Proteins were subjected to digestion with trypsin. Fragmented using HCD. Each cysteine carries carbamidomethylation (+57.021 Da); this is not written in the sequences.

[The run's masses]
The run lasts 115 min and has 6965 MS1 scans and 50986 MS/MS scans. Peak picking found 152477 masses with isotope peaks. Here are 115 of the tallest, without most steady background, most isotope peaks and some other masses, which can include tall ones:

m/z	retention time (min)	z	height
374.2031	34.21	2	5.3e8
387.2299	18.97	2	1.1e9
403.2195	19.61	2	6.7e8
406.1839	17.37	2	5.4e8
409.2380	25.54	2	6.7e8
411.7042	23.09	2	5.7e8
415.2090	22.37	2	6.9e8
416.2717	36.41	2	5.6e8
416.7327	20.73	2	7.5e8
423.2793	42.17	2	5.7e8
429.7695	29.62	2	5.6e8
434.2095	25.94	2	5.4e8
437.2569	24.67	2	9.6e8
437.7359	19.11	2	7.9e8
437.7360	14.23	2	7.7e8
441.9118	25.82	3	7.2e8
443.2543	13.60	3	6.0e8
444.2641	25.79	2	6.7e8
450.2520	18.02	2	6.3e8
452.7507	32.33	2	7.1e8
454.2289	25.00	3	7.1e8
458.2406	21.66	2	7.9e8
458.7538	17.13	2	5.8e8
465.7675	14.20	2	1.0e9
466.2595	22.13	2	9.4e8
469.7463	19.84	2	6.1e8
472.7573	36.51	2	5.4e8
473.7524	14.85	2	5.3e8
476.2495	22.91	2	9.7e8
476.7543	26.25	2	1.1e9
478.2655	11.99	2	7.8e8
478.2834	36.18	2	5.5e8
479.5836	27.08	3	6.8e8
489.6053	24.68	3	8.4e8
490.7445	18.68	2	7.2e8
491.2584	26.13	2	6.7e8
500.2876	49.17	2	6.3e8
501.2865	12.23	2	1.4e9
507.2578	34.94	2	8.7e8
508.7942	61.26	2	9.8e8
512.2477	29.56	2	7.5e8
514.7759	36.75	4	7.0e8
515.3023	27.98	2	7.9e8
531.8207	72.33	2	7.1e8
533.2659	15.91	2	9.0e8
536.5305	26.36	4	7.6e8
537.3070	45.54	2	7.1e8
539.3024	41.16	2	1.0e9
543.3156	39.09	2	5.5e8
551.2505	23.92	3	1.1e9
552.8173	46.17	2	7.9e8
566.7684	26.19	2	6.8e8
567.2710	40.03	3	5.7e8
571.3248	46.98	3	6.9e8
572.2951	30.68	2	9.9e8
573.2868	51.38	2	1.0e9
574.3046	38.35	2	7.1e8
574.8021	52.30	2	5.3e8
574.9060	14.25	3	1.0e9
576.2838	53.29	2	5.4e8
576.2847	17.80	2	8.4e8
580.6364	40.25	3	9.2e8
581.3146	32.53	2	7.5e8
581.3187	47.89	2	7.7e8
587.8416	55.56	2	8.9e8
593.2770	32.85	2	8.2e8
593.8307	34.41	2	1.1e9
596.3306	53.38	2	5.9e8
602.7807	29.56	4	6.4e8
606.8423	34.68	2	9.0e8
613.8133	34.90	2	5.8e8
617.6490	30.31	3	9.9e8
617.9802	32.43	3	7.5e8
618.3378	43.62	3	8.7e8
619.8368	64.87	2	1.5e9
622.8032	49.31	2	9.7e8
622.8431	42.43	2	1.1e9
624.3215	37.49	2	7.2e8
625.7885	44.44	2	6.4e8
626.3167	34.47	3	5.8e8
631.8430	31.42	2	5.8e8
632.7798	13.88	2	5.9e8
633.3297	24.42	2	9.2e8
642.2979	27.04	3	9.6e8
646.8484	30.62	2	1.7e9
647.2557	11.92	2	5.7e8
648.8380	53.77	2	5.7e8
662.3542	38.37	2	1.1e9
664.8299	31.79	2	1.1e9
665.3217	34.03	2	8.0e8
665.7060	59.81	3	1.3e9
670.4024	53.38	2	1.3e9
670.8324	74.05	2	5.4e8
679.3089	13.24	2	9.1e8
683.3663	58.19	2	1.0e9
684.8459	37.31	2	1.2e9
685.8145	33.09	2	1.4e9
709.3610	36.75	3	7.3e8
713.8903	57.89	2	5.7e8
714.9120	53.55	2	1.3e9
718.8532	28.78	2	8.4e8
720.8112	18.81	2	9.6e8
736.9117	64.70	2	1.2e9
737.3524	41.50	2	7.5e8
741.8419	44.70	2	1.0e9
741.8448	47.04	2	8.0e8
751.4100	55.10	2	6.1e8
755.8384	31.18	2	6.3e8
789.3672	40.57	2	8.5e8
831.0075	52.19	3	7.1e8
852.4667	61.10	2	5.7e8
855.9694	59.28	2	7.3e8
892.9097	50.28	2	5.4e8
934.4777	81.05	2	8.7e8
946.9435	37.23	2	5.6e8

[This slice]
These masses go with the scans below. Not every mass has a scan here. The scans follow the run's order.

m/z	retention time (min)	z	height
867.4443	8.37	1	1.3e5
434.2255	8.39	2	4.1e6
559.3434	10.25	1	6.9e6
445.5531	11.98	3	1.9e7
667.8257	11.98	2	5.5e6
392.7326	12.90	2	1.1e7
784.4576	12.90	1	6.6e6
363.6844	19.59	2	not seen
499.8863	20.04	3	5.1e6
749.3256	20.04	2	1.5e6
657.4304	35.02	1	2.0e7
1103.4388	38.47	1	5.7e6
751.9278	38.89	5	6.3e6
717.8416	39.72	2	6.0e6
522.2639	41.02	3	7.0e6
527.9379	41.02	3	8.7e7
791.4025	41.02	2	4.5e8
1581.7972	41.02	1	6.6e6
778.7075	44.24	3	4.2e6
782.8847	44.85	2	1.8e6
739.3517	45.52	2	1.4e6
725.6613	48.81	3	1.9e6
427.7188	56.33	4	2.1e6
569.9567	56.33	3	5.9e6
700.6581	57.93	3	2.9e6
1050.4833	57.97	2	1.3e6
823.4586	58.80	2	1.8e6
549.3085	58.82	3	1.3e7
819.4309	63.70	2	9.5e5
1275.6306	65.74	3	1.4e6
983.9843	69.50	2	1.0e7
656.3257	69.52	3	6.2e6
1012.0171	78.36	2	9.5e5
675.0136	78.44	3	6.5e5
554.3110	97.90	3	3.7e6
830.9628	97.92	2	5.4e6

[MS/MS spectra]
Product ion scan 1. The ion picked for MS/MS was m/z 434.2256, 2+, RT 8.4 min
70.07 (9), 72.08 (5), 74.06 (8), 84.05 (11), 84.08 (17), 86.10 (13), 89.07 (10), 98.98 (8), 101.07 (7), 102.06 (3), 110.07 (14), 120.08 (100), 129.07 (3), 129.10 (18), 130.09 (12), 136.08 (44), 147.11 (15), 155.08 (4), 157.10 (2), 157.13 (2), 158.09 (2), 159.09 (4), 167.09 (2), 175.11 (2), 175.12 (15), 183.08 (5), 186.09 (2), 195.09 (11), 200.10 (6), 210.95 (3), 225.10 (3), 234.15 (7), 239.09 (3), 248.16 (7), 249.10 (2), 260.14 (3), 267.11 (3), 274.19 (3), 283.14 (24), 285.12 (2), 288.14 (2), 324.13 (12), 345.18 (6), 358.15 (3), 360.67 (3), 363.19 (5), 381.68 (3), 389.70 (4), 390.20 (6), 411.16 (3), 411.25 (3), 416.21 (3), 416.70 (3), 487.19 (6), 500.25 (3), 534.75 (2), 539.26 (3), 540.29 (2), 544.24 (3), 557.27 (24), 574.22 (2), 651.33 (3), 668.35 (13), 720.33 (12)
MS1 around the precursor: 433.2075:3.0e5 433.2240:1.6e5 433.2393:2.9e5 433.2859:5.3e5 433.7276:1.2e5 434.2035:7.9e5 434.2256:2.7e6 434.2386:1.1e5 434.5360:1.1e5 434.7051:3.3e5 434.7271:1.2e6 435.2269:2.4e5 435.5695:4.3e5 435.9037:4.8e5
Peak annotations: 175.12 is y1 +R, 274.19 is y2 +V, 411.25 is y3 +H, 540.29 is y4 +E, 668.35 is y5 +Q, 200.10 is b2 +AQ, 158.09 is y1-NH3, 651.33 is y5-NH3, 389.70 is y6-H2O 2+, 390.20 is y6-NH3 2+, 183.08 is b2-NH3, 72.08 is Imm-V, 84.05 is Imm-E-H2O, 101.07 is Imm-Q, 102.06 is Imm-E, 110.07 is Imm-H
Hits:
1. AQQEHVR (prob. 0.85)

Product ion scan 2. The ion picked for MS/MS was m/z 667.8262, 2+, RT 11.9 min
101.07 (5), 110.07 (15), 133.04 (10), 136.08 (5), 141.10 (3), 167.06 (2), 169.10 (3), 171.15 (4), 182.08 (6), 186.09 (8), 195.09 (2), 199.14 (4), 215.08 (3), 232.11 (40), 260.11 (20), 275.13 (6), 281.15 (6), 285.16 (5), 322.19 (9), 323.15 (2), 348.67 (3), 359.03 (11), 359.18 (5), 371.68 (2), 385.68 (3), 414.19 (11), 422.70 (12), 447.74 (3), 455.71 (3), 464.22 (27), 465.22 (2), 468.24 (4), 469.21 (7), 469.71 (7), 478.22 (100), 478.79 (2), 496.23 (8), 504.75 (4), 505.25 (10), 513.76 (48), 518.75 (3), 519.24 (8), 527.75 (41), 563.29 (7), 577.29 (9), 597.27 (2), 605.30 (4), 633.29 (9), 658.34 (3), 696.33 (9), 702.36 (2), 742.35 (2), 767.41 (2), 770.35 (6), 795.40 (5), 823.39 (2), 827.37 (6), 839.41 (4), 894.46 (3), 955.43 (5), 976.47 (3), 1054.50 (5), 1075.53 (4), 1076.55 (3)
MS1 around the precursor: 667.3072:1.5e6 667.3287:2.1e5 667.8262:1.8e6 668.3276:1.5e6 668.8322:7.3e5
Peak annotations: 182.08 is y1 +Y, 281.15 is y2 +V, 702.36 is y6, 839.41 is y7 +H, 976.47 is y8 +H, 260.11 is b2 +CV, 359.18 is b3 +V, 496.23 is b4 +H, 633.29 is b5 +H, 770.35 is b6 +H, 385.68 is b6 2+, 827.37 is b7 +G, 414.19 is b7 2+, 955.43 is b8 +Q, 478.22 is b8 2+, 1054.50 is b9 +V, 527.75 is b9 2+, 577.29 is b10 2+ +V, 469.21 is b8-H2O 2+, 469.71 is b8-NH3 2+, 518.75 is b9-H2O 2+, 519.24 is b9-NH3 2+, 133.04 is a1, 232.11 is a2, 468.24 is a4, 605.30 is a5, 742.35 is a6, 171.15 is internal VV-CO, 186.09 is internal GQ, 195.09 is internal HG, 199.14 is internal VV, 275.13 is internal HH, 285.16 is internal GQV, 323.15 is internal HGQ, 101.07 is Imm-Q, 110.07 is Imm-H, 136.08 is Imm-Y
Hits:
1. CVVHHHGQVVY (prob. 0.99)

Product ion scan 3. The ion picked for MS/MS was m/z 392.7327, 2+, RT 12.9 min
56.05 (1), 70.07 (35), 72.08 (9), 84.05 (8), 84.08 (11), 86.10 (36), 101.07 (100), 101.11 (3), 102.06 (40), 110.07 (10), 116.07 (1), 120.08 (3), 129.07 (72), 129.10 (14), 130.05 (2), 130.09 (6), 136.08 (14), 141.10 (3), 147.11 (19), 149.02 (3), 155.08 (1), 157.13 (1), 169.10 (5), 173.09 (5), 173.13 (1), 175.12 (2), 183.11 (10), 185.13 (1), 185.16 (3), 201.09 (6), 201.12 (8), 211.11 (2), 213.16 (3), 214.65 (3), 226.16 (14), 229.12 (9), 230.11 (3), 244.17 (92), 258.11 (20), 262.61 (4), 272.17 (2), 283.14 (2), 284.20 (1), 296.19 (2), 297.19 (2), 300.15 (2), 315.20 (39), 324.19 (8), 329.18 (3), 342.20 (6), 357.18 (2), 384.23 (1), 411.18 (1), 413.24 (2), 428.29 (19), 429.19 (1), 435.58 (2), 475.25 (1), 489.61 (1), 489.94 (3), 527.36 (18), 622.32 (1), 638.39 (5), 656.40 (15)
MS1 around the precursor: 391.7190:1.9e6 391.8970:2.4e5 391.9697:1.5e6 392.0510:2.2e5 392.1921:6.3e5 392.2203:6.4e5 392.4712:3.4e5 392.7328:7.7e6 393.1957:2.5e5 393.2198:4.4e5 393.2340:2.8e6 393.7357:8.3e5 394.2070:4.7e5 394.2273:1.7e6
Peak annotations: 147.11 is y1 +K, 244.17 is y2 +P, 315.20 is y3 +A, 428.29 is y4 +I, 214.65 is y4 2+, 527.36 is y5 +V, 656.40 is y6 +E, 129.07 is b2 +GA, 258.11 is b3 +E, 357.18 is b4 +V, 129.10 is y1-H2O, 130.09 is y1-NH3, 226.16 is y2-H2O, 297.19 is y3-H2O, 638.39 is y6-H2O, 101.07 is a2, 230.11 is a3, 329.18 is a4, 141.10 is internal AP-CO, 157.13 is internal IA-CO, 169.10 is internal AP, 173.09 is internal AE-CO, 185.13 is internal IA, 185.16 is internal VI-CO, 201.09 is internal AE, 201.12 is internal EV-CO, 211.11 is internal EV-H2O, 213.16 is internal VI, 229.12 is internal EV, 284.20 is internal VIA, 300.15 is internal AEV, 324.19 is internal EVI-H2O, 342.20 is internal EVI, 413.24 is internal AEVI, 70.07 is Imm-P, 72.08 is Imm-V, 84.05 is Imm-E-H2O, 84.08 is Imm-K-NH3, 86.10 is Imm-L/I, 101.11 is Imm-K, 102.06 is Imm-E
Hits:
1. GAEVIAPK (prob. 0.99)

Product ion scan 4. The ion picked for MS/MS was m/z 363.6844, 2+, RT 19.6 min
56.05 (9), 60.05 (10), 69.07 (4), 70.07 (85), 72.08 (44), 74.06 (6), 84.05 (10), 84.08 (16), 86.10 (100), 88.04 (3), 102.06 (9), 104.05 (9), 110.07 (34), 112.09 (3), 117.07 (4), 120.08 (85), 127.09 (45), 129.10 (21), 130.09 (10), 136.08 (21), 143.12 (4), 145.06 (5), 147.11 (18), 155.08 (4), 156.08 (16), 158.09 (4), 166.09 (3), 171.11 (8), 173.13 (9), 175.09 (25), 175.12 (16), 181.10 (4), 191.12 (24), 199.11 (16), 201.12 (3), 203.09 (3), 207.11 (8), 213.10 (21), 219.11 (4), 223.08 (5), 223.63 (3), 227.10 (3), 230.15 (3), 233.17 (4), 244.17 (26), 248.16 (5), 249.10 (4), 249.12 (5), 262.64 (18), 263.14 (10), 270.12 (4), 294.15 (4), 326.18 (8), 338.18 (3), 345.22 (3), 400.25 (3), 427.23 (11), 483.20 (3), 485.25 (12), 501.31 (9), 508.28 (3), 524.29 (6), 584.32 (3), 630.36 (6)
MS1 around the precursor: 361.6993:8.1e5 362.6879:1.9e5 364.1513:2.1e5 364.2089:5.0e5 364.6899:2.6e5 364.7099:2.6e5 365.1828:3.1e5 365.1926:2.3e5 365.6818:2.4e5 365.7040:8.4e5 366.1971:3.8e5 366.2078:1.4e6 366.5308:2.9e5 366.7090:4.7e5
Peak annotations: 156.08 is y1 +H, 213.10 is y2 +G, 326.18 is y3 +I, 427.23 is y4 +T, 524.29 is y5 +P, 262.64 is y5 2+, 203.09 is b2 +AM, 175.09 is a2, 70.07 is Imm-P, 74.06 is Imm-T, 86.10 is Imm-L/I, 104.05 is Imm-M, 110.07 is Imm-H
Hits:
1. AMPTIGH (prob. 0.65)

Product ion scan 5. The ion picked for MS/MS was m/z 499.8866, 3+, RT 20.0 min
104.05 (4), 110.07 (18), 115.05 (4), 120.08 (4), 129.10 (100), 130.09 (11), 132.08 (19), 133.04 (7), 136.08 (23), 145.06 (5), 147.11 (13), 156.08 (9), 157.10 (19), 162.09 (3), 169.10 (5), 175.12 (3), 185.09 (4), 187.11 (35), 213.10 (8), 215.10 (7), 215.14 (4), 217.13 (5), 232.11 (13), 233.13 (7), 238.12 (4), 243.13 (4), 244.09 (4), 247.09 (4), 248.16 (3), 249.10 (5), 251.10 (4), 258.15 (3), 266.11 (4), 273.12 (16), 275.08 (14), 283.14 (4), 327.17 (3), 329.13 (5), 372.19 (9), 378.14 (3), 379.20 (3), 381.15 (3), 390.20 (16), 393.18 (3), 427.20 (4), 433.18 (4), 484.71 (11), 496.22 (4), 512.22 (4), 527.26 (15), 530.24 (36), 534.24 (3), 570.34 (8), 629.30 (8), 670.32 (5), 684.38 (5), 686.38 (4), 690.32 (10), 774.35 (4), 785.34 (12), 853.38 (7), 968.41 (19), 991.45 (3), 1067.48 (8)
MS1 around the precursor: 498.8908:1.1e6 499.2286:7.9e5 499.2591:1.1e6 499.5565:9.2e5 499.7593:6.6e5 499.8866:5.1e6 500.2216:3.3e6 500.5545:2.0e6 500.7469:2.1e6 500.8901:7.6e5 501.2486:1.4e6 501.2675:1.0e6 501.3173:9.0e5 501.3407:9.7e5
Peak annotations: 147.11 is y1 +K, 390.20 is y4 +GGE, 527.26 is y5 +H, 690.32 is y6 +Y, 853.38 is y7 +Y, 427.20 is y7 2+, 968.41 is y8 +D, 484.71 is y8 2+, 1067.48 is y9 +V, 534.24 is y9 2+, 157.10 is b2 +GV, 530.24 is b5 +NCV, 130.09 is y1-NH3, 258.15 is y2-H2O, 372.19 is y4-H2O, 129.10 is a2, 115.05 is internal GG, 187.11 is internal VD-CO, 215.10 is internal VD, 244.09 is internal GGE, 247.09 is internal NC-CO, 275.08 is internal NC, 381.15 is internal HGGE, 110.07 is Imm-H, 133.04 is Imm-C(cam), 136.08 is Imm-Y
Hits:
1. GVNCVDYYHGGEK (prob. 0.99)

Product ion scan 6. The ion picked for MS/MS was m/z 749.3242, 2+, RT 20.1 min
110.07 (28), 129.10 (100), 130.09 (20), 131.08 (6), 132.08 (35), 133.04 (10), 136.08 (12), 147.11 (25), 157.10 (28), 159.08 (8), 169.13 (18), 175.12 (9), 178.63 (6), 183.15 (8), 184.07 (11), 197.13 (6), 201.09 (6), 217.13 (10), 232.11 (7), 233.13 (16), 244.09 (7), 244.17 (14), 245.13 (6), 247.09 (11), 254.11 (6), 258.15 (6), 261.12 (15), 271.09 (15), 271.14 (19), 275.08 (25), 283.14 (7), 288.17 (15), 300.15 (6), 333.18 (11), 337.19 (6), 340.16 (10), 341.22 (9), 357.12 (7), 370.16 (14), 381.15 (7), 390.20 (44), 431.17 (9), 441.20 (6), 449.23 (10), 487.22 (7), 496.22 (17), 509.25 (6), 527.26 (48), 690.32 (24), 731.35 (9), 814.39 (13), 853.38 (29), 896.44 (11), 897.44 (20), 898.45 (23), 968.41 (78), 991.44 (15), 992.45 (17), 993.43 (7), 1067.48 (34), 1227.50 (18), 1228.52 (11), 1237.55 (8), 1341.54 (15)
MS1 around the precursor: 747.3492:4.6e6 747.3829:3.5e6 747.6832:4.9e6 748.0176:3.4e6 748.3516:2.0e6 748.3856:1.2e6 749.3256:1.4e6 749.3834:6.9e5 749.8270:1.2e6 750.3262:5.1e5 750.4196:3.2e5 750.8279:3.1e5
Same neutral mass as scan 5, at another charge and at about the same time. The peaks in common include scan 5's b2, y1, y4, y5, y6, y7, y8 and y9.
Peak annotations: 147.11 is y1 +K, 333.18 is y3 +GE, 390.20 is y4 +G, 527.26 is y5 +H, 690.32 is y6 +Y, 853.38 is y7 +Y, 968.41 is y8 +D, 1067.48 is y9 +V, 1227.50 is y10 +C, 1341.54 is y11 +N, 157.10 is b2 +GV, 271.14 is b3 +N, 431.17 is b4 +C, 130.09 is y1-NH3, 258.15 is y2-H2O, 509.25 is y5-H2O, 254.11 is b3-NH3, 129.10 is a2, 244.09 is internal GGE, 247.09 is internal NC-CO, 275.08 is internal NC, 381.15 is internal HGGE, 110.07 is Imm-H, 133.04 is Imm-C(cam), 136.08 is Imm-Y
Hits:
1. GVNCVDYYHGGEK (prob. 0.99)

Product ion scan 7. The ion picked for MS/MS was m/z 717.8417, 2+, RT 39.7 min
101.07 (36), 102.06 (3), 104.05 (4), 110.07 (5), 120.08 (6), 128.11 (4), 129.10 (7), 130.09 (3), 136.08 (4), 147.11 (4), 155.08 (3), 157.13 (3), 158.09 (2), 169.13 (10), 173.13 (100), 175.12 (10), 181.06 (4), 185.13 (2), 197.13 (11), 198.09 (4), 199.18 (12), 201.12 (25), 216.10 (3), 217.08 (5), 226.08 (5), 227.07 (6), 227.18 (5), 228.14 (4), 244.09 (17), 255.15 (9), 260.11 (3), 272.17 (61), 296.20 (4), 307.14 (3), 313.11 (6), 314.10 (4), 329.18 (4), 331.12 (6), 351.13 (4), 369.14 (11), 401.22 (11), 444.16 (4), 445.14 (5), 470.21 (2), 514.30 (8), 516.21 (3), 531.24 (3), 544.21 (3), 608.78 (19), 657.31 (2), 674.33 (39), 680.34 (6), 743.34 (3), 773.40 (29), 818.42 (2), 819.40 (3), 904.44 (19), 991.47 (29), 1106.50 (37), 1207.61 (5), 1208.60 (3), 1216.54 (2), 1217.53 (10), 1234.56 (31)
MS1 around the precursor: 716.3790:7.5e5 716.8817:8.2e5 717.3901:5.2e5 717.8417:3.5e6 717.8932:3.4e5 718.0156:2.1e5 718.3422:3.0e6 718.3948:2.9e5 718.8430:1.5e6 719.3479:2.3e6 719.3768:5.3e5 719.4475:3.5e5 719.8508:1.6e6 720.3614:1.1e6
Peak annotations: 175.12 is y1 +R, 272.17 is y2 +P, 401.22 is y3 +E, 514.30 is y4 +L, 674.33 is y5 +C, 773.40 is y6 +V, 904.44 is y7 +M, 991.47 is y8 +S, 1106.50 is y9 +D, 1234.56 is y10 +Q, 201.12 is b2 +TV, 329.18 is b3 +Q, 531.24 is b5 +DS, 158.09 is y1-NH3, 255.15 is y2-NH3, 657.31 is y5-NH3, 1216.54 is y10-H2O, 1217.53 is y10-NH3, 608.78 is y10-H2O 2+, 743.34 is b7-H2O, 173.13 is a2, 216.10 is internal QD-CO, 228.14 is internal VQ, 244.09 is internal QD, 260.11 is internal VC, 313.11 is internal QDS-H2O, 331.12 is internal QDS, 101.07 is Imm-Q, 102.06 is Imm-E, 104.05 is Imm-M
Hits:
1. TVQDSMVCLEPR (prob. 0.99)

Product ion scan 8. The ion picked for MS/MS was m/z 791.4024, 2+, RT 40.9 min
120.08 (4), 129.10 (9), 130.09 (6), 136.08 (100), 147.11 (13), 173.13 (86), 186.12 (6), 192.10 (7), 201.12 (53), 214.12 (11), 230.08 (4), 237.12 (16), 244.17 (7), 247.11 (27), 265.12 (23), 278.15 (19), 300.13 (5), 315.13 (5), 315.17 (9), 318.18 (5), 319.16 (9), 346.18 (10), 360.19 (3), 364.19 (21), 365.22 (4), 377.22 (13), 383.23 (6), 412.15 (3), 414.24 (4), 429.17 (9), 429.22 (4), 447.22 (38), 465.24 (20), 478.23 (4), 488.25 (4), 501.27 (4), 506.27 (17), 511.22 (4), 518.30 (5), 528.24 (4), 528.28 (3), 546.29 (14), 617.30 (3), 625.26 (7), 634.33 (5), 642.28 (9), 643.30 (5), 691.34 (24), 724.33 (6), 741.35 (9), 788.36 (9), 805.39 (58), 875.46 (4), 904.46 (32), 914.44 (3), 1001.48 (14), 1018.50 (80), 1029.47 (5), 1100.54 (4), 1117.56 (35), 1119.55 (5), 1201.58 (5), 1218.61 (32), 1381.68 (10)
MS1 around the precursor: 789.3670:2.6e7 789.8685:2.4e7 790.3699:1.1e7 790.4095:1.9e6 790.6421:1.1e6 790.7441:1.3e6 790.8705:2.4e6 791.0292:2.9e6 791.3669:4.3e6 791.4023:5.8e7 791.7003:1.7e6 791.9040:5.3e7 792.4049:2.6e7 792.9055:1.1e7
Peak annotations: 147.11 is y1 +K, 278.15 is y2 +M, 377.22 is y3 +V, 506.27 is y4 +E, 634.33 is y5 +Q, 691.34 is y6 +G, 805.39 is y7 +N, 904.46 is y8 +V, 1018.50 is y9 +N, 1117.56 is y10 +V, 1218.61 is y11 +T, 1381.68 is y12 +Y, 201.12 is b2 +SL, 364.19 is b3 +Y, 465.24 is b4 +T, 129.10 is y1-H2O, 130.09 is y1-NH3, 360.19 is y3-NH3, 488.25 is y4-H2O, 617.30 is y5-NH3, 788.36 is y7-NH3, 1001.48 is y9-NH3, 1100.54 is y10-NH3, 1201.58 is y11-NH3, 346.18 is b3-H2O, 447.22 is b4-H2O, 546.29 is b5-H2O, 173.13 is a2, 186.12 is internal VN-CO, 214.12 is internal VN, 237.12 is internal YT-CO, 247.11 is internal YT-H2O, 265.12 is internal YT, 300.13 is internal NGQ, 315.13 is internal GQE, 315.17 is internal TVN, 414.24 is internal TVNV, 478.23 is internal YTVN, 136.08 is Imm-Y
Hits:
1. SLYTVNVNGQEVMK (prob. 0.99)

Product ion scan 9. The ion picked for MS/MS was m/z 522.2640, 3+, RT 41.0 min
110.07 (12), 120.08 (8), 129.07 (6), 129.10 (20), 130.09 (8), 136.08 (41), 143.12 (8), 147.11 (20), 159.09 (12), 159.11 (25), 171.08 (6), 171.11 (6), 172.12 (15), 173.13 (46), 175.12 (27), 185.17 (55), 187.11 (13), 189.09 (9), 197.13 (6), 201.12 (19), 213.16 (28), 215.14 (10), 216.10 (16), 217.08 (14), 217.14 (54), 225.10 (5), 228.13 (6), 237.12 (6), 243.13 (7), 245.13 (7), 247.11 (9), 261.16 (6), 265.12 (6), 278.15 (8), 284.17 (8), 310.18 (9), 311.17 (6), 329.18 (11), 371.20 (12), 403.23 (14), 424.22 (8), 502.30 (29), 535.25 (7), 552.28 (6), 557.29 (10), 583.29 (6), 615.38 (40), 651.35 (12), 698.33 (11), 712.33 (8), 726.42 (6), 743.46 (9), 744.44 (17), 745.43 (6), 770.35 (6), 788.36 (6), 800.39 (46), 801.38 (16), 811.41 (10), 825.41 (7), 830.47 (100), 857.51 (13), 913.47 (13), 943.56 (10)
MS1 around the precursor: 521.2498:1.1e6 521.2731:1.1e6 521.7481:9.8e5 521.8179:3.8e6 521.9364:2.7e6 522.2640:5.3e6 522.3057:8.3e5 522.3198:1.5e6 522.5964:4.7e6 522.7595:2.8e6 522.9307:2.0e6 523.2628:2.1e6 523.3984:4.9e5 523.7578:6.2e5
Peak annotations: 147.11 is y1 +K, 278.15 is y2 +M, 788.36 is y7, 201.12 is b2 +SL, 129.10 is y1-H2O, 130.09 is y1-NH3, 770.35 is y7-H2O, 173.13 is a2, 136.08 is Imm-Y
Hits:
1. SLYTVNVN[-17.0265]GQEVMK (prob. 0.25)
2. SLYTVNVNGQ[-17.0265]EVMK (prob. 0.10)

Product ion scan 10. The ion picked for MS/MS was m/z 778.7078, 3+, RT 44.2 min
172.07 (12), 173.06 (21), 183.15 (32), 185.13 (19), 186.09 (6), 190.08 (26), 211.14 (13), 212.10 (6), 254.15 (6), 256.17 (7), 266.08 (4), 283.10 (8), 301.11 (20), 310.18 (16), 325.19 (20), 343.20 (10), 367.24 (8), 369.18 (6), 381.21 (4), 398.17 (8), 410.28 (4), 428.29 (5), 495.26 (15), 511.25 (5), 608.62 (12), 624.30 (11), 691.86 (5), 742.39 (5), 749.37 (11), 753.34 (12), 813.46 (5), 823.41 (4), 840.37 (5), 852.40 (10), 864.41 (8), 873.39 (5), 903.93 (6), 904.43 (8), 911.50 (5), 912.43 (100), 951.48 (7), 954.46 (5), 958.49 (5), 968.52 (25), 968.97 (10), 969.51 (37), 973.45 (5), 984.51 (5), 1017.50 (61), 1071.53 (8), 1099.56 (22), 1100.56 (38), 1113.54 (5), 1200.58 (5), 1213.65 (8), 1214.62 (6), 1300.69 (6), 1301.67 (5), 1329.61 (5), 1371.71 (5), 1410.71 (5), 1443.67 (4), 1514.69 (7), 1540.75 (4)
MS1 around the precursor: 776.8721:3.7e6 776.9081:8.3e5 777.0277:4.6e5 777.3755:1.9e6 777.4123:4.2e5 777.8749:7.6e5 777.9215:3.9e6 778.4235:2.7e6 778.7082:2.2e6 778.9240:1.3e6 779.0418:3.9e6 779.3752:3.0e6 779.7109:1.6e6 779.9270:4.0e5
Peak annotations: 310.18 is y2 +YK, 381.21 is y3 +A, 495.26 is y5 +GG, 624.30 is y6 +E, 753.34 is y7 +E, 852.40 is y8 +V, 951.48 is y9 +V, 691.86 is y12 2+ +RFQ, 749.37 is y13 2+ +D, 912.43 is y16 2+ +PND, 968.97 is y17 2+ +L, 1017.50 is y18 2+ +P, 173.06 is b2 +DG, 301.11 is b3 +Q, 398.17 is b4 +P, 511.25 is b5 +L, 903.93 is y16-NH3 2+, 283.10 is b3-H2O, 183.15 is internal PL-CO, 186.09 is internal GQ, 211.14 is internal PL, 212.10 is internal PN, 325.19 is internal LPN, 904.43 is y16-NH3 2+ M+1
Hits:
1. DGQPLPNDDRFQVVEEGGAYK (prob. 0.99)

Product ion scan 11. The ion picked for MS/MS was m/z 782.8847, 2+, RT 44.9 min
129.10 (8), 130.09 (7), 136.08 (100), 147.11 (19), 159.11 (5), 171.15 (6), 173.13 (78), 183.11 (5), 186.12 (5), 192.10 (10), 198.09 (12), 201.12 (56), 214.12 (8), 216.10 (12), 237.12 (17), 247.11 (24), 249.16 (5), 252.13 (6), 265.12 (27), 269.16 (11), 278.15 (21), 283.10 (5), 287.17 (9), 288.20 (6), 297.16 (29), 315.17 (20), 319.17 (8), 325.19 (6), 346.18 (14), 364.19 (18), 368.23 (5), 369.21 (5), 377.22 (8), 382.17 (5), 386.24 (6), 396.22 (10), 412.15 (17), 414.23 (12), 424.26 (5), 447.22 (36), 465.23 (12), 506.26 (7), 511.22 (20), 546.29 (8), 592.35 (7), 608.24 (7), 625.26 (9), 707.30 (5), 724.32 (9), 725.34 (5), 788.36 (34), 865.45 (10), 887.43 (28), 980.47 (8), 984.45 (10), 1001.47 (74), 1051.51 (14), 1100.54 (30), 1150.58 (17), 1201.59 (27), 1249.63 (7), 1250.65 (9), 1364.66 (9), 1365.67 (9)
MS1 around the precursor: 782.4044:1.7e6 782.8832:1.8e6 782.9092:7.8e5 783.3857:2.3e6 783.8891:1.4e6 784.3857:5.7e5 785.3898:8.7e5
Peak annotations: 147.11 is y1 +K, 278.15 is y2 +M, 377.22 is y3 +V, 506.26 is y4 +E, 788.36 is y7 +NGQ[-17.0265], 887.43 is y8 +V, 1001.47 is y9 +N, 1100.54 is y10 +V, 1201.59 is y11 +T, 1364.66 is y12 +Y, 201.12 is b2 +SL, 364.19 is b3 +Y, 465.23 is b4 +T, 129.10 is y1-H2O, 130.09 is y1-NH3, 984.45 is y9-NH3, 183.11 is b2-H2O, 346.18 is b3-H2O, 447.22 is b4-H2O, 546.29 is b5-H2O, 173.13 is a2, 186.12 is internal VN-CO, 214.12 is internal VN, 237.12 is internal YT-CO, 247.11 is internal YT-H2O, 265.12 is internal YT, 283.10 is internal NGQ[-17.0265], 297.16 is internal TVN-H2O, 315.17 is internal TVN, 382.17 is internal VNGQ[-17.0265], 412.15 is internal NGQ[-17.0265]E, 414.23 is internal TVNV, 136.08 is Imm-Y, 1365.67 is y12 M+1
Hits:
1. SLYTVNVNGQ[-17.0265]EVMK (prob. 0.25)
2. SLYTVNVN[-17.0265]GQEVMK (prob. 0.15)

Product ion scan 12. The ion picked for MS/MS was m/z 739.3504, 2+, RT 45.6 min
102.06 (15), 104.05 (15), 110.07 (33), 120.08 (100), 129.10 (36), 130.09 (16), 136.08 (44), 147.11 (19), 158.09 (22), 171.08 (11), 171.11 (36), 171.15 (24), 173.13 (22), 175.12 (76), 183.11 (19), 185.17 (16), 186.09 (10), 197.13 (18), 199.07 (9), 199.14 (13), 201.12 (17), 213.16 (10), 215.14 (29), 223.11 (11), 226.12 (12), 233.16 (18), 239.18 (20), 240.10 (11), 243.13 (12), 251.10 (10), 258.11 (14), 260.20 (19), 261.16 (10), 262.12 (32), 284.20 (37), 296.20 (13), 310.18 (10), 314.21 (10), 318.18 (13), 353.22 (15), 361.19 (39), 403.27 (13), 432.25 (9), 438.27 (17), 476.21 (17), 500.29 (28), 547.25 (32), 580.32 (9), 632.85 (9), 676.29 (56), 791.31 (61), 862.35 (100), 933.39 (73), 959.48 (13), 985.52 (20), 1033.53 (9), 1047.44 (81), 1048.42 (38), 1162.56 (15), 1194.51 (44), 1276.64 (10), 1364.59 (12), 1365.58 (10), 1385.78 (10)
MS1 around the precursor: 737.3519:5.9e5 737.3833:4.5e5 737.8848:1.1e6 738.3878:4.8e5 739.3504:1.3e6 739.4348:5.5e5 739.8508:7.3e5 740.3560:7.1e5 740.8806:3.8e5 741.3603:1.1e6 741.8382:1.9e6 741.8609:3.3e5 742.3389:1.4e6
Peak annotations: 175.12 is y1 +R, 361.19 is y3 +AD, 476.21 is y4 +D, 547.25 is y5 +A, 676.29 is y6 +E, 791.31 is y7 +D, 862.35 is y8 +A, 933.39 is y9 +A, 1047.44 is y10 +N, 1194.51 is y11 +F, 1364.59 is y13 +GL, 171.11 is b2 +IG, 284.20 is b3 +L, 158.09 is y1-NH3, 186.09 is internal NA, 233.16 is internal LF-CO, 258.11 is internal AAD, 261.16 is internal LF, 262.12 is internal FN, 318.18 is internal GLF, 102.06 is Imm-E, 120.08 is Imm-F
Hits:
1. IGLFNAADEADADR (prob. 0.99)

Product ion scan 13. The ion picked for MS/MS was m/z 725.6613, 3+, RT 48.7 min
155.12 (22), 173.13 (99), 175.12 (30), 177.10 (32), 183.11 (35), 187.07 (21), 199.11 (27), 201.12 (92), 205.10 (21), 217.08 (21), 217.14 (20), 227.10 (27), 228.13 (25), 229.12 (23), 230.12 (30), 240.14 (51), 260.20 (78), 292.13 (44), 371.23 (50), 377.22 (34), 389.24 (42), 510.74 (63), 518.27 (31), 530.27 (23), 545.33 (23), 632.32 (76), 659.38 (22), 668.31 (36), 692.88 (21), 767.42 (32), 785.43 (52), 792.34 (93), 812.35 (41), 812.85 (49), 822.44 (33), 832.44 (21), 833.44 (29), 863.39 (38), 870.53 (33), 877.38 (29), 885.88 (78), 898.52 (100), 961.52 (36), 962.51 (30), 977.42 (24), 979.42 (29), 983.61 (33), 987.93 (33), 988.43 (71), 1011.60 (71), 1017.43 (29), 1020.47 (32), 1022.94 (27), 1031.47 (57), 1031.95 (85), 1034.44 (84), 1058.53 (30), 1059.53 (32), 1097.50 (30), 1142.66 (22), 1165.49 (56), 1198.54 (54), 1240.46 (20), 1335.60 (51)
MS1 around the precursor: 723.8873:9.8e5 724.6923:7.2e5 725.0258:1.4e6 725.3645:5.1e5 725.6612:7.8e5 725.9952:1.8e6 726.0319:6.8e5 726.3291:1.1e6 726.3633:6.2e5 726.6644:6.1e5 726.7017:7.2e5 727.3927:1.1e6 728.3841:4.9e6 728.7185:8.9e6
Peak annotations: 260.20 is y2 +LK, 389.24 is y3 +E, 545.33 is y5 +GV, 659.38 is y6 +N, 822.44 is y7 +Y, 1097.50 is y9 +CD, 1198.54 is y10 +T, 1335.60 is y11 +H, 668.31 is y11 2+, 812.35 is y13 2+ +CQ, 885.88 is y14 2+ +F, 987.93 is y16 2+ +GF, 201.12 is b2 +LS, 977.42 is b8, 371.23 is y3-H2O, 877.38 is y14-NH3 2+, 979.42 is y16-NH3 2+, 1022.94 is y17-NH3 2+, 183.11 is b2-H2O, 240.14 is b3-H2O, 173.13 is a2, 292.13 is internal SGF, 812.85 is y13 2+ M+1, 988.43 is y16 2+ M+1
Hits:
1. LSGFFCQHTCDYNGVELK (prob. 0.99)

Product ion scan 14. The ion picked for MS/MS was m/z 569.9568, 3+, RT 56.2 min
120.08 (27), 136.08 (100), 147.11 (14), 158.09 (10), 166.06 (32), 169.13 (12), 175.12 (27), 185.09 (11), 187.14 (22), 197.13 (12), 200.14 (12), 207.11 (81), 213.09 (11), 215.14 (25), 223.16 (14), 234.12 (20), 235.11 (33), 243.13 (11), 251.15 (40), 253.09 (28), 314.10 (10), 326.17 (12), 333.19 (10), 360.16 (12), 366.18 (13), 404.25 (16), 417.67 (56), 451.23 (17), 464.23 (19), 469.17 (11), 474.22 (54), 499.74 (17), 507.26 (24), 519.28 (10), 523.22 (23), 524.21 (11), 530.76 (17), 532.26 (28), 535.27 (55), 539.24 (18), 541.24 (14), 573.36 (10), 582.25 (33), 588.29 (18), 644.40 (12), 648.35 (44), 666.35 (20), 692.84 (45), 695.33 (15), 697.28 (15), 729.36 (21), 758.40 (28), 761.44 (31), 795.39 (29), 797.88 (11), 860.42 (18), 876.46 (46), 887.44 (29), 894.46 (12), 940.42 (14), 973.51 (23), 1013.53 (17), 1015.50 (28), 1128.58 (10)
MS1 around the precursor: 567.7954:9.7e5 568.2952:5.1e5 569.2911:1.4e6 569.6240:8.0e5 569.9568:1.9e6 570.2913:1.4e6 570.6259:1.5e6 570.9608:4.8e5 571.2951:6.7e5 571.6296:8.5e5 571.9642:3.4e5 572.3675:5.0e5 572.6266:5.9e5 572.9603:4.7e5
Peak annotations: 175.12 is y1 +R, 333.19 is y3 +AS, 464.23 is y4 +M, 535.27 is y5 +A, 648.35 is y6 +L, 761.44 is y7 +L, 876.46 is y8 +D, 1013.53 is y9 +H, 507.26 is y9 2+, 729.36 is y13 2+, 797.88 is y14 2+ +H, 532.26 is y14 3+, 251.15 is b2 +IH, 366.18 is b3 +D, 582.25 is b5 +SE, 695.33 is b6 +I, 474.22 is b8 2+ +HD, 530.76 is b9 2+ +L, 158.09 is y1-NH3, 223.16 is a2, 469.17 is internal HDSE
Hits:
1. IHDSEIHDLLAMASR (prob. 0.99)
Probably co-isolated: AYELTLQEGLHFER/3 at m/z 569.29, with 235.11 is b2, 588.29 is y4, 758.40 is y6, 887.44 is y7, 1015.50 is y8, 1128.58 is y9

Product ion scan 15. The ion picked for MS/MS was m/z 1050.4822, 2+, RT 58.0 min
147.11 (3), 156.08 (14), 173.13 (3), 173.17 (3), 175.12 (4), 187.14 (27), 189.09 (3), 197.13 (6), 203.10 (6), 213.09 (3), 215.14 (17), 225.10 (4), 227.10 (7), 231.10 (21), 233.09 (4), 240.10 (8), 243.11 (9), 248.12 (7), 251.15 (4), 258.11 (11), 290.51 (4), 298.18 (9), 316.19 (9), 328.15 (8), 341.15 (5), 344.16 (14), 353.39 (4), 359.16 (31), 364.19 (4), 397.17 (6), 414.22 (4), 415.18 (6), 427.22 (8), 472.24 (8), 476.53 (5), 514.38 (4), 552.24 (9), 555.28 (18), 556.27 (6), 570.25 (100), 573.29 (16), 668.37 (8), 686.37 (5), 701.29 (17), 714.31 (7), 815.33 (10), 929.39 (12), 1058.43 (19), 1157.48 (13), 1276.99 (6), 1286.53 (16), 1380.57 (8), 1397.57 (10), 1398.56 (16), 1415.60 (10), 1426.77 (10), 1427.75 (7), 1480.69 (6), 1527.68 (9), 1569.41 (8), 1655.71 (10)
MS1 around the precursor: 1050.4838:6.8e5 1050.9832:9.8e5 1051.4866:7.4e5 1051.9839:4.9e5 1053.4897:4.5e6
Peak annotations: 156.08 is y1 +H, 243.11 is y2 +S, 344.16 is y3 +T, 570.25 is y5 +PE, 701.29 is y6 +M, 815.33 is y7 +N, 929.39 is y8 +N, 1058.43 is y9 +E, 1157.48 is y10 +V, 1286.53 is y11 +E, 1527.68 is y13 +IQ, 1655.71 is y14 +Q, 215.14 is b2 +TI, 316.19 is b3 +T, 573.29 is b5 +EQ, 686.37 is b6 +I, 225.10 is y2-H2O, 552.24 is y5-H2O, 1397.57 is y12-NH3, 197.13 is b2-H2O, 298.18 is b3-H2O, 427.22 is b4-H2O, 555.28 is b5-H2O, 668.37 is b6-H2O, 187.14 is a2, 189.09 is internal TS, 203.10 is internal TE-CO, 213.09 is internal TE-H2O, 227.10 is internal PE, 231.10 is internal TE, 240.10 is internal EQ-H2O, 258.11 is internal EQ, 328.15 is internal PET, 341.15 is internal TEQ-H2O, 359.16 is internal TEQ, 415.18 is internal PETS, 472.24 is internal ITEQ, 1398.56 is y12-NH3 M+1
Hits:
1. TITEQIQEVENNMPETSH (prob. 0.99)

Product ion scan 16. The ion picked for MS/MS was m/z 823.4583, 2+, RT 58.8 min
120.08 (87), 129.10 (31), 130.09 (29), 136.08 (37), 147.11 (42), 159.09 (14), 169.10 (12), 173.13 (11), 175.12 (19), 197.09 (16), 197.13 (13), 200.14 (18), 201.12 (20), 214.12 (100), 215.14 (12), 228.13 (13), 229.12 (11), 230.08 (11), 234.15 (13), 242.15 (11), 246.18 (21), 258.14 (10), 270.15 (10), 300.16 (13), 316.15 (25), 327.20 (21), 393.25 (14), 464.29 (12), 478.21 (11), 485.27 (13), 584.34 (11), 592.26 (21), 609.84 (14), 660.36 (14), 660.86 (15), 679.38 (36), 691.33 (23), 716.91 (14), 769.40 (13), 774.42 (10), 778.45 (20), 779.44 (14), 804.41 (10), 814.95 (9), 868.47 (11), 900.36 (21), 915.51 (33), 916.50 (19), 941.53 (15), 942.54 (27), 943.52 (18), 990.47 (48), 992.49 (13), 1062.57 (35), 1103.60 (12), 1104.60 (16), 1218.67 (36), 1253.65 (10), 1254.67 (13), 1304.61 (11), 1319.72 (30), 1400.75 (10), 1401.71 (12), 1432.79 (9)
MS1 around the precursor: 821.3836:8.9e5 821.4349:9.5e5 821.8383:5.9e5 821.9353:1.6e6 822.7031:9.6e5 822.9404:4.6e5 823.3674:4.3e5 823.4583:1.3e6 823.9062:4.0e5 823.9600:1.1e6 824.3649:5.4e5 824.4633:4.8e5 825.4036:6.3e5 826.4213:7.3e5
Peak annotations: 147.11 is y1 +K, 246.18 is y2 +V, 393.25 is y3 +F, 464.29 is y4 +A, 679.38 is y6 +SQ, 778.45 is y7 +V, 915.51 is y8 +H, 1062.57 is y9 +F, 1218.67 is y11 +GV, 609.84 is y11 2+, 1319.72 is y12 +T, 660.36 is y12 2+, 1432.79 is y13 +L, 716.91 is y13 2+, 214.12 is b2 +VN, 327.20 is b3 +L, 485.27 is b5 +TG, 584.34 is b6 +V, 868.47 is b8 +FH, 1400.75 is b13, 129.10 is y1-H2O, 130.09 is y1-NH3, 197.09 is b2-NH3, 814.95 is precursor-NH3 2+, 197.13 is internal LT-H2O, 200.14 is internal NL-CO, 215.14 is internal LT, 228.13 is internal NL, 258.14 is internal TGV, 120.08 is Imm-F, 660.86 is y12 2+ M+1
Hits:
1. VNLTGVFHVSQAFVK (prob. 0.99)
Probably co-isolated: NADHNSFNFSDNIGEIVNDESK/3 at m/z 822.70, with 234.15 is y2, 478.21 is y4, 592.26 is y5, 691.33 is y6, 804.41 is y7, 900.36 is b8, 990.47 is y9

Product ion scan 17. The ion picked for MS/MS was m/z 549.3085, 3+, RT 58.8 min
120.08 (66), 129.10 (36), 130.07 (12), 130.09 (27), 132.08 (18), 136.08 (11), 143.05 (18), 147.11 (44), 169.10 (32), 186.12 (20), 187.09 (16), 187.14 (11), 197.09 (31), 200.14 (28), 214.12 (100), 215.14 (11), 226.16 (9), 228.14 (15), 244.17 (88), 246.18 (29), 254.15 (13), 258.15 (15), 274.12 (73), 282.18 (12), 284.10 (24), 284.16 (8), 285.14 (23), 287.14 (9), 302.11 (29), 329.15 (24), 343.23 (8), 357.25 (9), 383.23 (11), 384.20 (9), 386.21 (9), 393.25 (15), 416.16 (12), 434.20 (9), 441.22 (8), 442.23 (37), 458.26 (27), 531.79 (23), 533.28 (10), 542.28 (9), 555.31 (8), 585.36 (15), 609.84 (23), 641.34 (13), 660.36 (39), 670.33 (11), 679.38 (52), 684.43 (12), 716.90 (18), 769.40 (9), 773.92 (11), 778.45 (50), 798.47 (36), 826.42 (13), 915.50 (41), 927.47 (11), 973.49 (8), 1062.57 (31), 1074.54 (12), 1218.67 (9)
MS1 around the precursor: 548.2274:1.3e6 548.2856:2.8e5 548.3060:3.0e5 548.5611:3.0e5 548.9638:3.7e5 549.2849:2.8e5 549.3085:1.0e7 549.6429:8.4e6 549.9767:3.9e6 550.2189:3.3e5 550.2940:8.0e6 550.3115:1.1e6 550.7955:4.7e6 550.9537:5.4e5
The same neutral mass as scan 16, in a different charge state and at about the same time. The peaks in common include scan 16's y6, y7, y8, y9, y11, y11 2+, y12 2+ and y13 2+.
Peak annotations: 147.11 is y1 +K, 246.18 is y2 +V, 393.25 is y3 +F, 679.38 is y6 +SQA, 778.45 is y7 +V, 915.50 is y8 +H, 458.26 is y8 2+, 1062.57 is y9 +F, 531.79 is y9 2+, 1218.67 is y11 +GV, 609.84 is y11 2+, 660.36 is y12 2+ +T, 716.90 is y13 2+ +L, 773.92 is y14 2+ +N, 214.12 is b2 +VN, 129.10 is y1-H2O, 130.09 is y1-NH3, 197.09 is b2-NH3, 186.12 is a2, 187.14 is internal LT-CO, 200.14 is internal NL-CO, 215.14 is internal LT, 228.14 is internal NL, 258.15 is internal TGV, 285.14 is internal FH, 287.14 is internal SQA, 384.20 is internal VFH, 386.21 is internal NLTG, 434.20 is internal SQAF, 441.22 is internal GVFH, 120.08 is Imm-F
Hits:
1. VNLTGVFHVSQAFVK (prob. 0.99)
Probably co-isolated: DWNVDLIPK/2 at m/z 550.29, with 244.17 is y2, 302.11 is b2, 357.25 is y3, 416.16 is b3, 585.36 is y5, 684.43 is y6, 798.47 is y7

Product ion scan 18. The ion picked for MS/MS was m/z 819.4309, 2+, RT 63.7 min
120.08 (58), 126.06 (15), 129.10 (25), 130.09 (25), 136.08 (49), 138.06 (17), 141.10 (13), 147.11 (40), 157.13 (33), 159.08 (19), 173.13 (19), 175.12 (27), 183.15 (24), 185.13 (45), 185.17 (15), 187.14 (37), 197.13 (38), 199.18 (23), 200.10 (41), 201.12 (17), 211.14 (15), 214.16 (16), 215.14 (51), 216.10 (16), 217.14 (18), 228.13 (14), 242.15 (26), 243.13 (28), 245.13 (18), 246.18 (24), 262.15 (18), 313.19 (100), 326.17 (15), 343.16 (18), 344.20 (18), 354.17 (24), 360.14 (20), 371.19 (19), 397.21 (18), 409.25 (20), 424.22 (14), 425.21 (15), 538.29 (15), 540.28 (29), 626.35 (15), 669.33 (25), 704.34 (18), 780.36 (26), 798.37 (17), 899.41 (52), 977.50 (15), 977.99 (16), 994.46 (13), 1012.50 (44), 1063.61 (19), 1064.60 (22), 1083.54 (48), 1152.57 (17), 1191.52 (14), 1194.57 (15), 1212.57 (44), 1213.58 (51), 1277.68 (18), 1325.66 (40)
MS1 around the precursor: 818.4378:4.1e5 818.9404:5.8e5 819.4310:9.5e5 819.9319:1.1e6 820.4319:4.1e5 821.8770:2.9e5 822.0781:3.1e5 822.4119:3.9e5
Peak annotations: 147.11 is y1 +K, 246.18 is y2 +V, 409.25 is y3 +Y, 540.28 is y4 +M, 669.33 is y5 +E, 798.37 is y6 +E, 899.41 is y7 +T, 1012.50 is y8 +L, 1083.54 is y9 +A, 1212.57 is y10 +E, 1325.66 is y11 +L, 185.13 is b2 +LA, 313.19 is b3 +Q, 626.35 is b6 +LEA, 129.10 is y1-H2O, 130.09 is y1-NH3, 780.36 is y6-H2O, 1194.57 is y10-H2O, 538.29 is b5-NH3, 157.13 is a2, 187.14 is internal LT-CO, 197.13 is internal LT-H2O, 200.10 is internal AQ, 214.16 is internal QL-CO, 215.14 is internal LT, 242.15 is internal QL, 243.13 is internal LE, 360.14 is internal TEE, 371.19 is internal QLE, 136.08 is Imm-Y
Hits:
1. LAQLEALTEEMYVK (prob. 0.99)

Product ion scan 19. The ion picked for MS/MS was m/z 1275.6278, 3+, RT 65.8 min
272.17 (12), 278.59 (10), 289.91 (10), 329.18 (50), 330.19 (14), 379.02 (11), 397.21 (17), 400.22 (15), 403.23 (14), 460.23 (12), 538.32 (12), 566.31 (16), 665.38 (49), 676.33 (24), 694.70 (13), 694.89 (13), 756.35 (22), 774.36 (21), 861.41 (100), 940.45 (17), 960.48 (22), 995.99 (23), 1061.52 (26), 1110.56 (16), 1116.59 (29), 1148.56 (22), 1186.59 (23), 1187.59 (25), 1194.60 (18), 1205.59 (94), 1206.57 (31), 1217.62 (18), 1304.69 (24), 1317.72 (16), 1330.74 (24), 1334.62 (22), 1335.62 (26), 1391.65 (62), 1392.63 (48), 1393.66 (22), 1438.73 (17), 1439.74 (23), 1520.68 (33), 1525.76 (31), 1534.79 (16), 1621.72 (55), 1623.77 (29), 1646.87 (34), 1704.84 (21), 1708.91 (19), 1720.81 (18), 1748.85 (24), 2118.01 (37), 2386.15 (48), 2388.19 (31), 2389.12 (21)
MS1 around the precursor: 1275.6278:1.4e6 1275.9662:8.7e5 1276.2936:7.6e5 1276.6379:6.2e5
Peak annotations: 403.23 is y3 +IDR, 676.33 is y6 +GSE, 861.41 is y8 +GQ, 960.48 is y9 +V, 1061.52 is y10 +T, 1148.56 is y11 +S, 1205.59 is y12 +G, 1334.62 is y13 +E, 1391.65 is y14 +G, 1520.68 is y15 +E, 1621.72 is y16 +T, 1720.81 is y17 +V, 2386.15 is y24, 1525.76 is y30 2+, 329.18 is b3 +SQL, 400.22 is b4 +A, 774.36 is b8, 1438.73 is b14, 995.99 is b20 2+, 1187.59 is y12-H2O, 756.35 is b8-H2O, 397.21 is internal PADI, 566.31 is internal PAIFH, 665.38 is internal PAIFHV, 1335.62 is y13 M+1, 1439.74 is b14 M+1
Hits:
1. SQLADTSAPAIFHVPTAPADIVTEGEGSTVGQGSEIDR isolated at M+1 (prob. 0.90)

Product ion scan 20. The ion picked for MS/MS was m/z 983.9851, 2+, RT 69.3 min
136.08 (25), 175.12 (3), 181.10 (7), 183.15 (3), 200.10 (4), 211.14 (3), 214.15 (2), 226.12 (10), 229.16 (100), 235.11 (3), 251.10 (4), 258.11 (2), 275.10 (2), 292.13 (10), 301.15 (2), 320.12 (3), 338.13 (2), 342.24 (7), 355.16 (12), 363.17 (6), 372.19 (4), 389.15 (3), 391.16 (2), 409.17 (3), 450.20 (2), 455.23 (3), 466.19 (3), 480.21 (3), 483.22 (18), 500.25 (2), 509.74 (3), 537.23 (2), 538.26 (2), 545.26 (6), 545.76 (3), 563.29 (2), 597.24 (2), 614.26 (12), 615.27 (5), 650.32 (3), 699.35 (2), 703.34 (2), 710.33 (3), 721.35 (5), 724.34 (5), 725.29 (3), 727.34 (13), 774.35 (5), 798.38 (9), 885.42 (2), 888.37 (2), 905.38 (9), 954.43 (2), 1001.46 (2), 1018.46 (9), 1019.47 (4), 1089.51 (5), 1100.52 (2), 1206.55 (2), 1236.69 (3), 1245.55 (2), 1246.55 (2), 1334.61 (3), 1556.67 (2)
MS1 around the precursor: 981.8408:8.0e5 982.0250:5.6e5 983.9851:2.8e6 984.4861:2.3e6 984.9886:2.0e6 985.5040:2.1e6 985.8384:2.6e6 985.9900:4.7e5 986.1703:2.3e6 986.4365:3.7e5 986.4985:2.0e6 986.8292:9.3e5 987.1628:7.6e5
Peak annotations: 229.16 is y2 +PL, 342.24 is y3 +L, 292.13 is b2 +YQ, 774.35 is b6, 905.38 is b7 +M, 1018.46 is b8 +I, 1089.51 is b9 +A, 211.14 is y2-H2O, 275.10 is b2-NH3, 888.37 is b7-NH3, 1245.55 is b11-H2O, 1246.55 is b11-NH3, 200.10 is internal AQ, 226.12 is internal QP, 235.11 is internal YA, 251.10 is internal SY, 258.11 is internal QE, 320.12 is internal SSY-H2O, 338.13 is internal SSY, 355.16 is internal PQE, 363.17 is internal YAQ, 389.15 is internal EQM, 409.17 is internal ASSY, 450.20 is internal SYAQ, 483.22 is internal QPQE, 614.26 is internal PQEQM, 727.34 is internal PQEQMI, 136.08 is Imm-Y
Hits:
1. YQPQEQMIASSYAQLPL (prob. 0.90)

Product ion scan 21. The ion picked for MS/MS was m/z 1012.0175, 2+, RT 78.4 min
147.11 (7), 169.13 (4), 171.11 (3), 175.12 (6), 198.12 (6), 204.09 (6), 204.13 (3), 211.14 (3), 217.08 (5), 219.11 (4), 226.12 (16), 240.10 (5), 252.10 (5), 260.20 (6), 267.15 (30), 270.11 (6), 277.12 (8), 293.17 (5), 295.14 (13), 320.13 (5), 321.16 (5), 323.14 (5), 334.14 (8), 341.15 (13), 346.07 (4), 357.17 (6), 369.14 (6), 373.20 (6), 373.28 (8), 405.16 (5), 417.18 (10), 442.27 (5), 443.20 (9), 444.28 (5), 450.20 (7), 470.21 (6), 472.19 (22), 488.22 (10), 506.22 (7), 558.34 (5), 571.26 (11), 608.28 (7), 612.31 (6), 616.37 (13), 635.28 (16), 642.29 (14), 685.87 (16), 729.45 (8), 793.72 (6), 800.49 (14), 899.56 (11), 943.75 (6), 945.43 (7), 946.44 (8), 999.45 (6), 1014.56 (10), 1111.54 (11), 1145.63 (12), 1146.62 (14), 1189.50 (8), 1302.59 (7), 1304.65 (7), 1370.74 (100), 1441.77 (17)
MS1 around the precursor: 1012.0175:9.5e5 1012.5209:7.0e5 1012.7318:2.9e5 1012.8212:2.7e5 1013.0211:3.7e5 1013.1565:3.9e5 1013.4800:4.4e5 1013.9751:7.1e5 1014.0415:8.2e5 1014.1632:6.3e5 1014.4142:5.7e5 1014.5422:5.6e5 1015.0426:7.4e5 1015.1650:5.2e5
Peak annotations: 147.11 is y1 +K, 260.20 is y2 +L, 373.28 is y3 +I, 616.37 is y5 +NE, 729.45 is y6 +L, 800.49 is y7 +A, 899.56 is y8 +V, 1145.63 is y10 +MD, 1370.74 is y12 +PQ, 685.87 is y12 2+, 1441.77 is y13 +A, 295.14 is b2 +FF, 635.28 is b6-H2O, 267.15 is a2, 171.11 is internal VA, 198.12 is internal PQ-CO, 226.12 is internal PQ, 277.12 is internal FE, 334.14 is internal FEG, 357.17 is internal LNE, 417.18 is internal MDVA, 472.19 is internal PQMD, 571.26 is internal PQMDV, 642.29 is internal PQMDVA
Hits:
1. FFEGTAPQMDVALNEILK (prob. 0.99)

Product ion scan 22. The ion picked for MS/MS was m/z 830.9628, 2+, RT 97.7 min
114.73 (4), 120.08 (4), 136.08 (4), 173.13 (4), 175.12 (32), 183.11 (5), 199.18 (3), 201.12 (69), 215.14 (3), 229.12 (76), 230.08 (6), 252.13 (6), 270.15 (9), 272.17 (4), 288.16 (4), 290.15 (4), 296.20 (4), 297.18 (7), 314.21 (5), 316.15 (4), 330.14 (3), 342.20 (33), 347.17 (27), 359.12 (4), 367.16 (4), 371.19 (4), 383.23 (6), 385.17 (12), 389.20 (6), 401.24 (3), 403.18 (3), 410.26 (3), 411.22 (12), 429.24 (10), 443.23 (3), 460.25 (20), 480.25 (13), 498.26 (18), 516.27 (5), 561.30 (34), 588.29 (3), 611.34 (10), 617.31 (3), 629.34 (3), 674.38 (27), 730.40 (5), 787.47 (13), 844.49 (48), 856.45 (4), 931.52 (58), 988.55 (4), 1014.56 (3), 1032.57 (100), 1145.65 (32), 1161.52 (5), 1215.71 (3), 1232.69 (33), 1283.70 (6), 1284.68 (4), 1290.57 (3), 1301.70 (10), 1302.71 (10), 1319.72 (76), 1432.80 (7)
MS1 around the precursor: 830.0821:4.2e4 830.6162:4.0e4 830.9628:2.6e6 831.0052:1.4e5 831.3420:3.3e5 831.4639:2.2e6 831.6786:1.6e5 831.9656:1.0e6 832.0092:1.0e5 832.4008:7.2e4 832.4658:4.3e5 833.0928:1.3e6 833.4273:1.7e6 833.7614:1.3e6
Peak annotations: 175.12 is y1 +R, 290.15 is y2 +D, 347.17 is y3 +G, 460.25 is y4 +I, 561.30 is y5 +T, 674.38 is y6 +L, 787.47 is y7 +L, 844.49 is y8 +G, 931.52 is y9 +S, 1032.57 is y10 +T, 1145.65 is y11 +L, 1232.69 is y12 +S, 1319.72 is y13 +S, 1432.80 is y14 +I, 229.12 is b2 +DL, 342.20 is b3 +I, 429.24 is b4 +S, 516.27 is b5 +S, 730.40 is b7 +LT, 330.14 is y3-NH3, 1014.56 is y10-H2O, 1301.70 is y13-H2O, 411.22 is b4-H2O, 498.26 is b5-H2O, 611.34 is b6-H2O, 856.45 is b9-H2O, 201.12 is a2, 314.21 is a3, 401.24 is a4, 215.14 is internal LT, 270.15 is internal ISS-H2O, 288.16 is internal ISS, 389.20 is internal SSLT, 1302.71 is y13-H2O M+1
Hits:
1. DLISSLTSGLLTIGDR (prob. 0.99)

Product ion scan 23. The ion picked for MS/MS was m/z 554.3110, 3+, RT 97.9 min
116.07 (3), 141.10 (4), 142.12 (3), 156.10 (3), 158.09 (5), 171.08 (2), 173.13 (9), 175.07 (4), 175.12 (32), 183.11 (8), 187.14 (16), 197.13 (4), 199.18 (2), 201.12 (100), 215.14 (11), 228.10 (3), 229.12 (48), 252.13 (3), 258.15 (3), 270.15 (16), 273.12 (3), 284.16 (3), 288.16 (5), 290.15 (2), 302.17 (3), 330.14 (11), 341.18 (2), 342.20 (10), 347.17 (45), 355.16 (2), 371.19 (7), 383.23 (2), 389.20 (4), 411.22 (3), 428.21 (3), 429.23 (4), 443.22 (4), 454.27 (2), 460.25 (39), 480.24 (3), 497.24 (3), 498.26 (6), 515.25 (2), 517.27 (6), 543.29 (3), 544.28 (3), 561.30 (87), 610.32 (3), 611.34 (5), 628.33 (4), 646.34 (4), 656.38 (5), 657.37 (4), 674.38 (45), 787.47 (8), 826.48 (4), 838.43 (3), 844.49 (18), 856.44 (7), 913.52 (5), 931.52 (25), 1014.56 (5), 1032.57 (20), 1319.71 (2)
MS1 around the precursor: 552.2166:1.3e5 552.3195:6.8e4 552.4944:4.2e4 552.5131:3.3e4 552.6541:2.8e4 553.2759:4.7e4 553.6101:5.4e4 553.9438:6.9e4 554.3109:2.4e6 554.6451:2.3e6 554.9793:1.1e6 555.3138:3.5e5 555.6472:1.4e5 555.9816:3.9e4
Same neutral mass as scan 22, in a different charge state and at about the same time. The peaks in common include that scan's y4, y5, y6, y7, y8, y9, y10 and y13.
Peak annotations: 175.12 is y1 +R, 290.15 is y2 +D, 347.17 is y3 +G, 460.25 is y4 +I, 561.30 is y5 +T, 674.38 is y6 +L, 787.47 is y7 +L, 844.49 is y8 +G, 931.52 is y9 +S, 1032.57 is y10 +T, 1319.71 is y13 +SSL, 229.12 is b2 +DL, 342.20 is b3 +I, 429.23 is b4 +S, 158.09 is y1-NH3, 273.12 is y2-NH3, 330.14 is y3-NH3, 443.22 is y4-NH3, 543.29 is y5-H2O, 544.28 is y5-NH3, 656.38 is y6-H2O, 826.48 is y8-H2O, 913.52 is y9-H2O, 1014.56 is y10-H2O, 411.22 is b4-H2O, 498.26 is b5-H2O, 611.34 is b6-H2O, 856.44 is b9-H2O, 201.12 is a2, 175.07 is internal SS, 187.14 is internal LT-CO, 197.13 is internal LT-H2O, 215.14 is internal LT, 258.15 is internal SGL, 270.15 is internal ISS-H2O, 284.16 is internal SLT-H2O, 288.16 is internal ISS, 302.17 is internal SLT, 389.20 is internal SSLT
Hits:
1. DLISSLTSGLLTIGDR (prob. 0.99)

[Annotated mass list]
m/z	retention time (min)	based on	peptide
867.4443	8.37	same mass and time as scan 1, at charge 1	AQQEHVR
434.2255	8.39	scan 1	AQQEHVR
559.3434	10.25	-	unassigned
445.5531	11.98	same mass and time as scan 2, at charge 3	CVVHHHGQVVY
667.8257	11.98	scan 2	CVVHHHGQVVY
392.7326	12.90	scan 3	GAEVIAPK
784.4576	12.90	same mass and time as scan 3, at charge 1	GAEVIAPK
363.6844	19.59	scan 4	AMPTIGH (uncertain)
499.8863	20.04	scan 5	GVNCVDYYHGGEK
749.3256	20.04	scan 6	GVNCVDYYHGGEK
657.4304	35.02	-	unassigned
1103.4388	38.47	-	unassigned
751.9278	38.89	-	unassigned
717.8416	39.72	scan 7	TVQDSMVCLEPR
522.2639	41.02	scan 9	SLYTVNVN[-17.0265]GQEVMK (only a guess)
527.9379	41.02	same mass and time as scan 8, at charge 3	SLYTVNVNGQEVMK
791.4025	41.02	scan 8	SLYTVNVNGQEVMK
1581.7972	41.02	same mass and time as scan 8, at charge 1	SLYTVNVNGQEVMK
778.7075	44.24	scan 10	DGQPLPNDDRFQVVEEGGAYK
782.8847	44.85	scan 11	SLYTVNVNGQ[-17.0265]EVMK (only a guess)
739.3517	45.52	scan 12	IGLFNAADEADADR
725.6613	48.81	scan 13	LSGFFCQHTCDYNGVELK
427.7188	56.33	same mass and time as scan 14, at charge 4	IHDSEIHDLLAMASR
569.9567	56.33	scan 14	IHDSEIHDLLAMASR
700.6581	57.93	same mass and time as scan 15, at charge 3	TITEQIQEVENNMPETSH
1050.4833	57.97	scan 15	TITEQIQEVENNMPETSH
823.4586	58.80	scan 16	VNLTGVFHVSQAFVK
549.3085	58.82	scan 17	VNLTGVFHVSQAFVK
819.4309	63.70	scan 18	LAQLEALTEEMYVK
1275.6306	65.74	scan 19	SQLADTSAPAIFHVPTAPADIVTEGEGSTVGQGSEIDR isolated at M+1
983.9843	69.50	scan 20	YQPQEQMIASSYAQLPL
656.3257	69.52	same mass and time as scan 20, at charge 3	YQPQEQMIASSYAQLPL
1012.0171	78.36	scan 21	FFEGTAPQMDVALNEILK
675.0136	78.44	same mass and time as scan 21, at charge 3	FFEGTAPQMDVALNEILK
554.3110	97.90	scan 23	DLISSLTSGLLTIGDR
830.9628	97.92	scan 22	DLISSLTSGLLTIGDR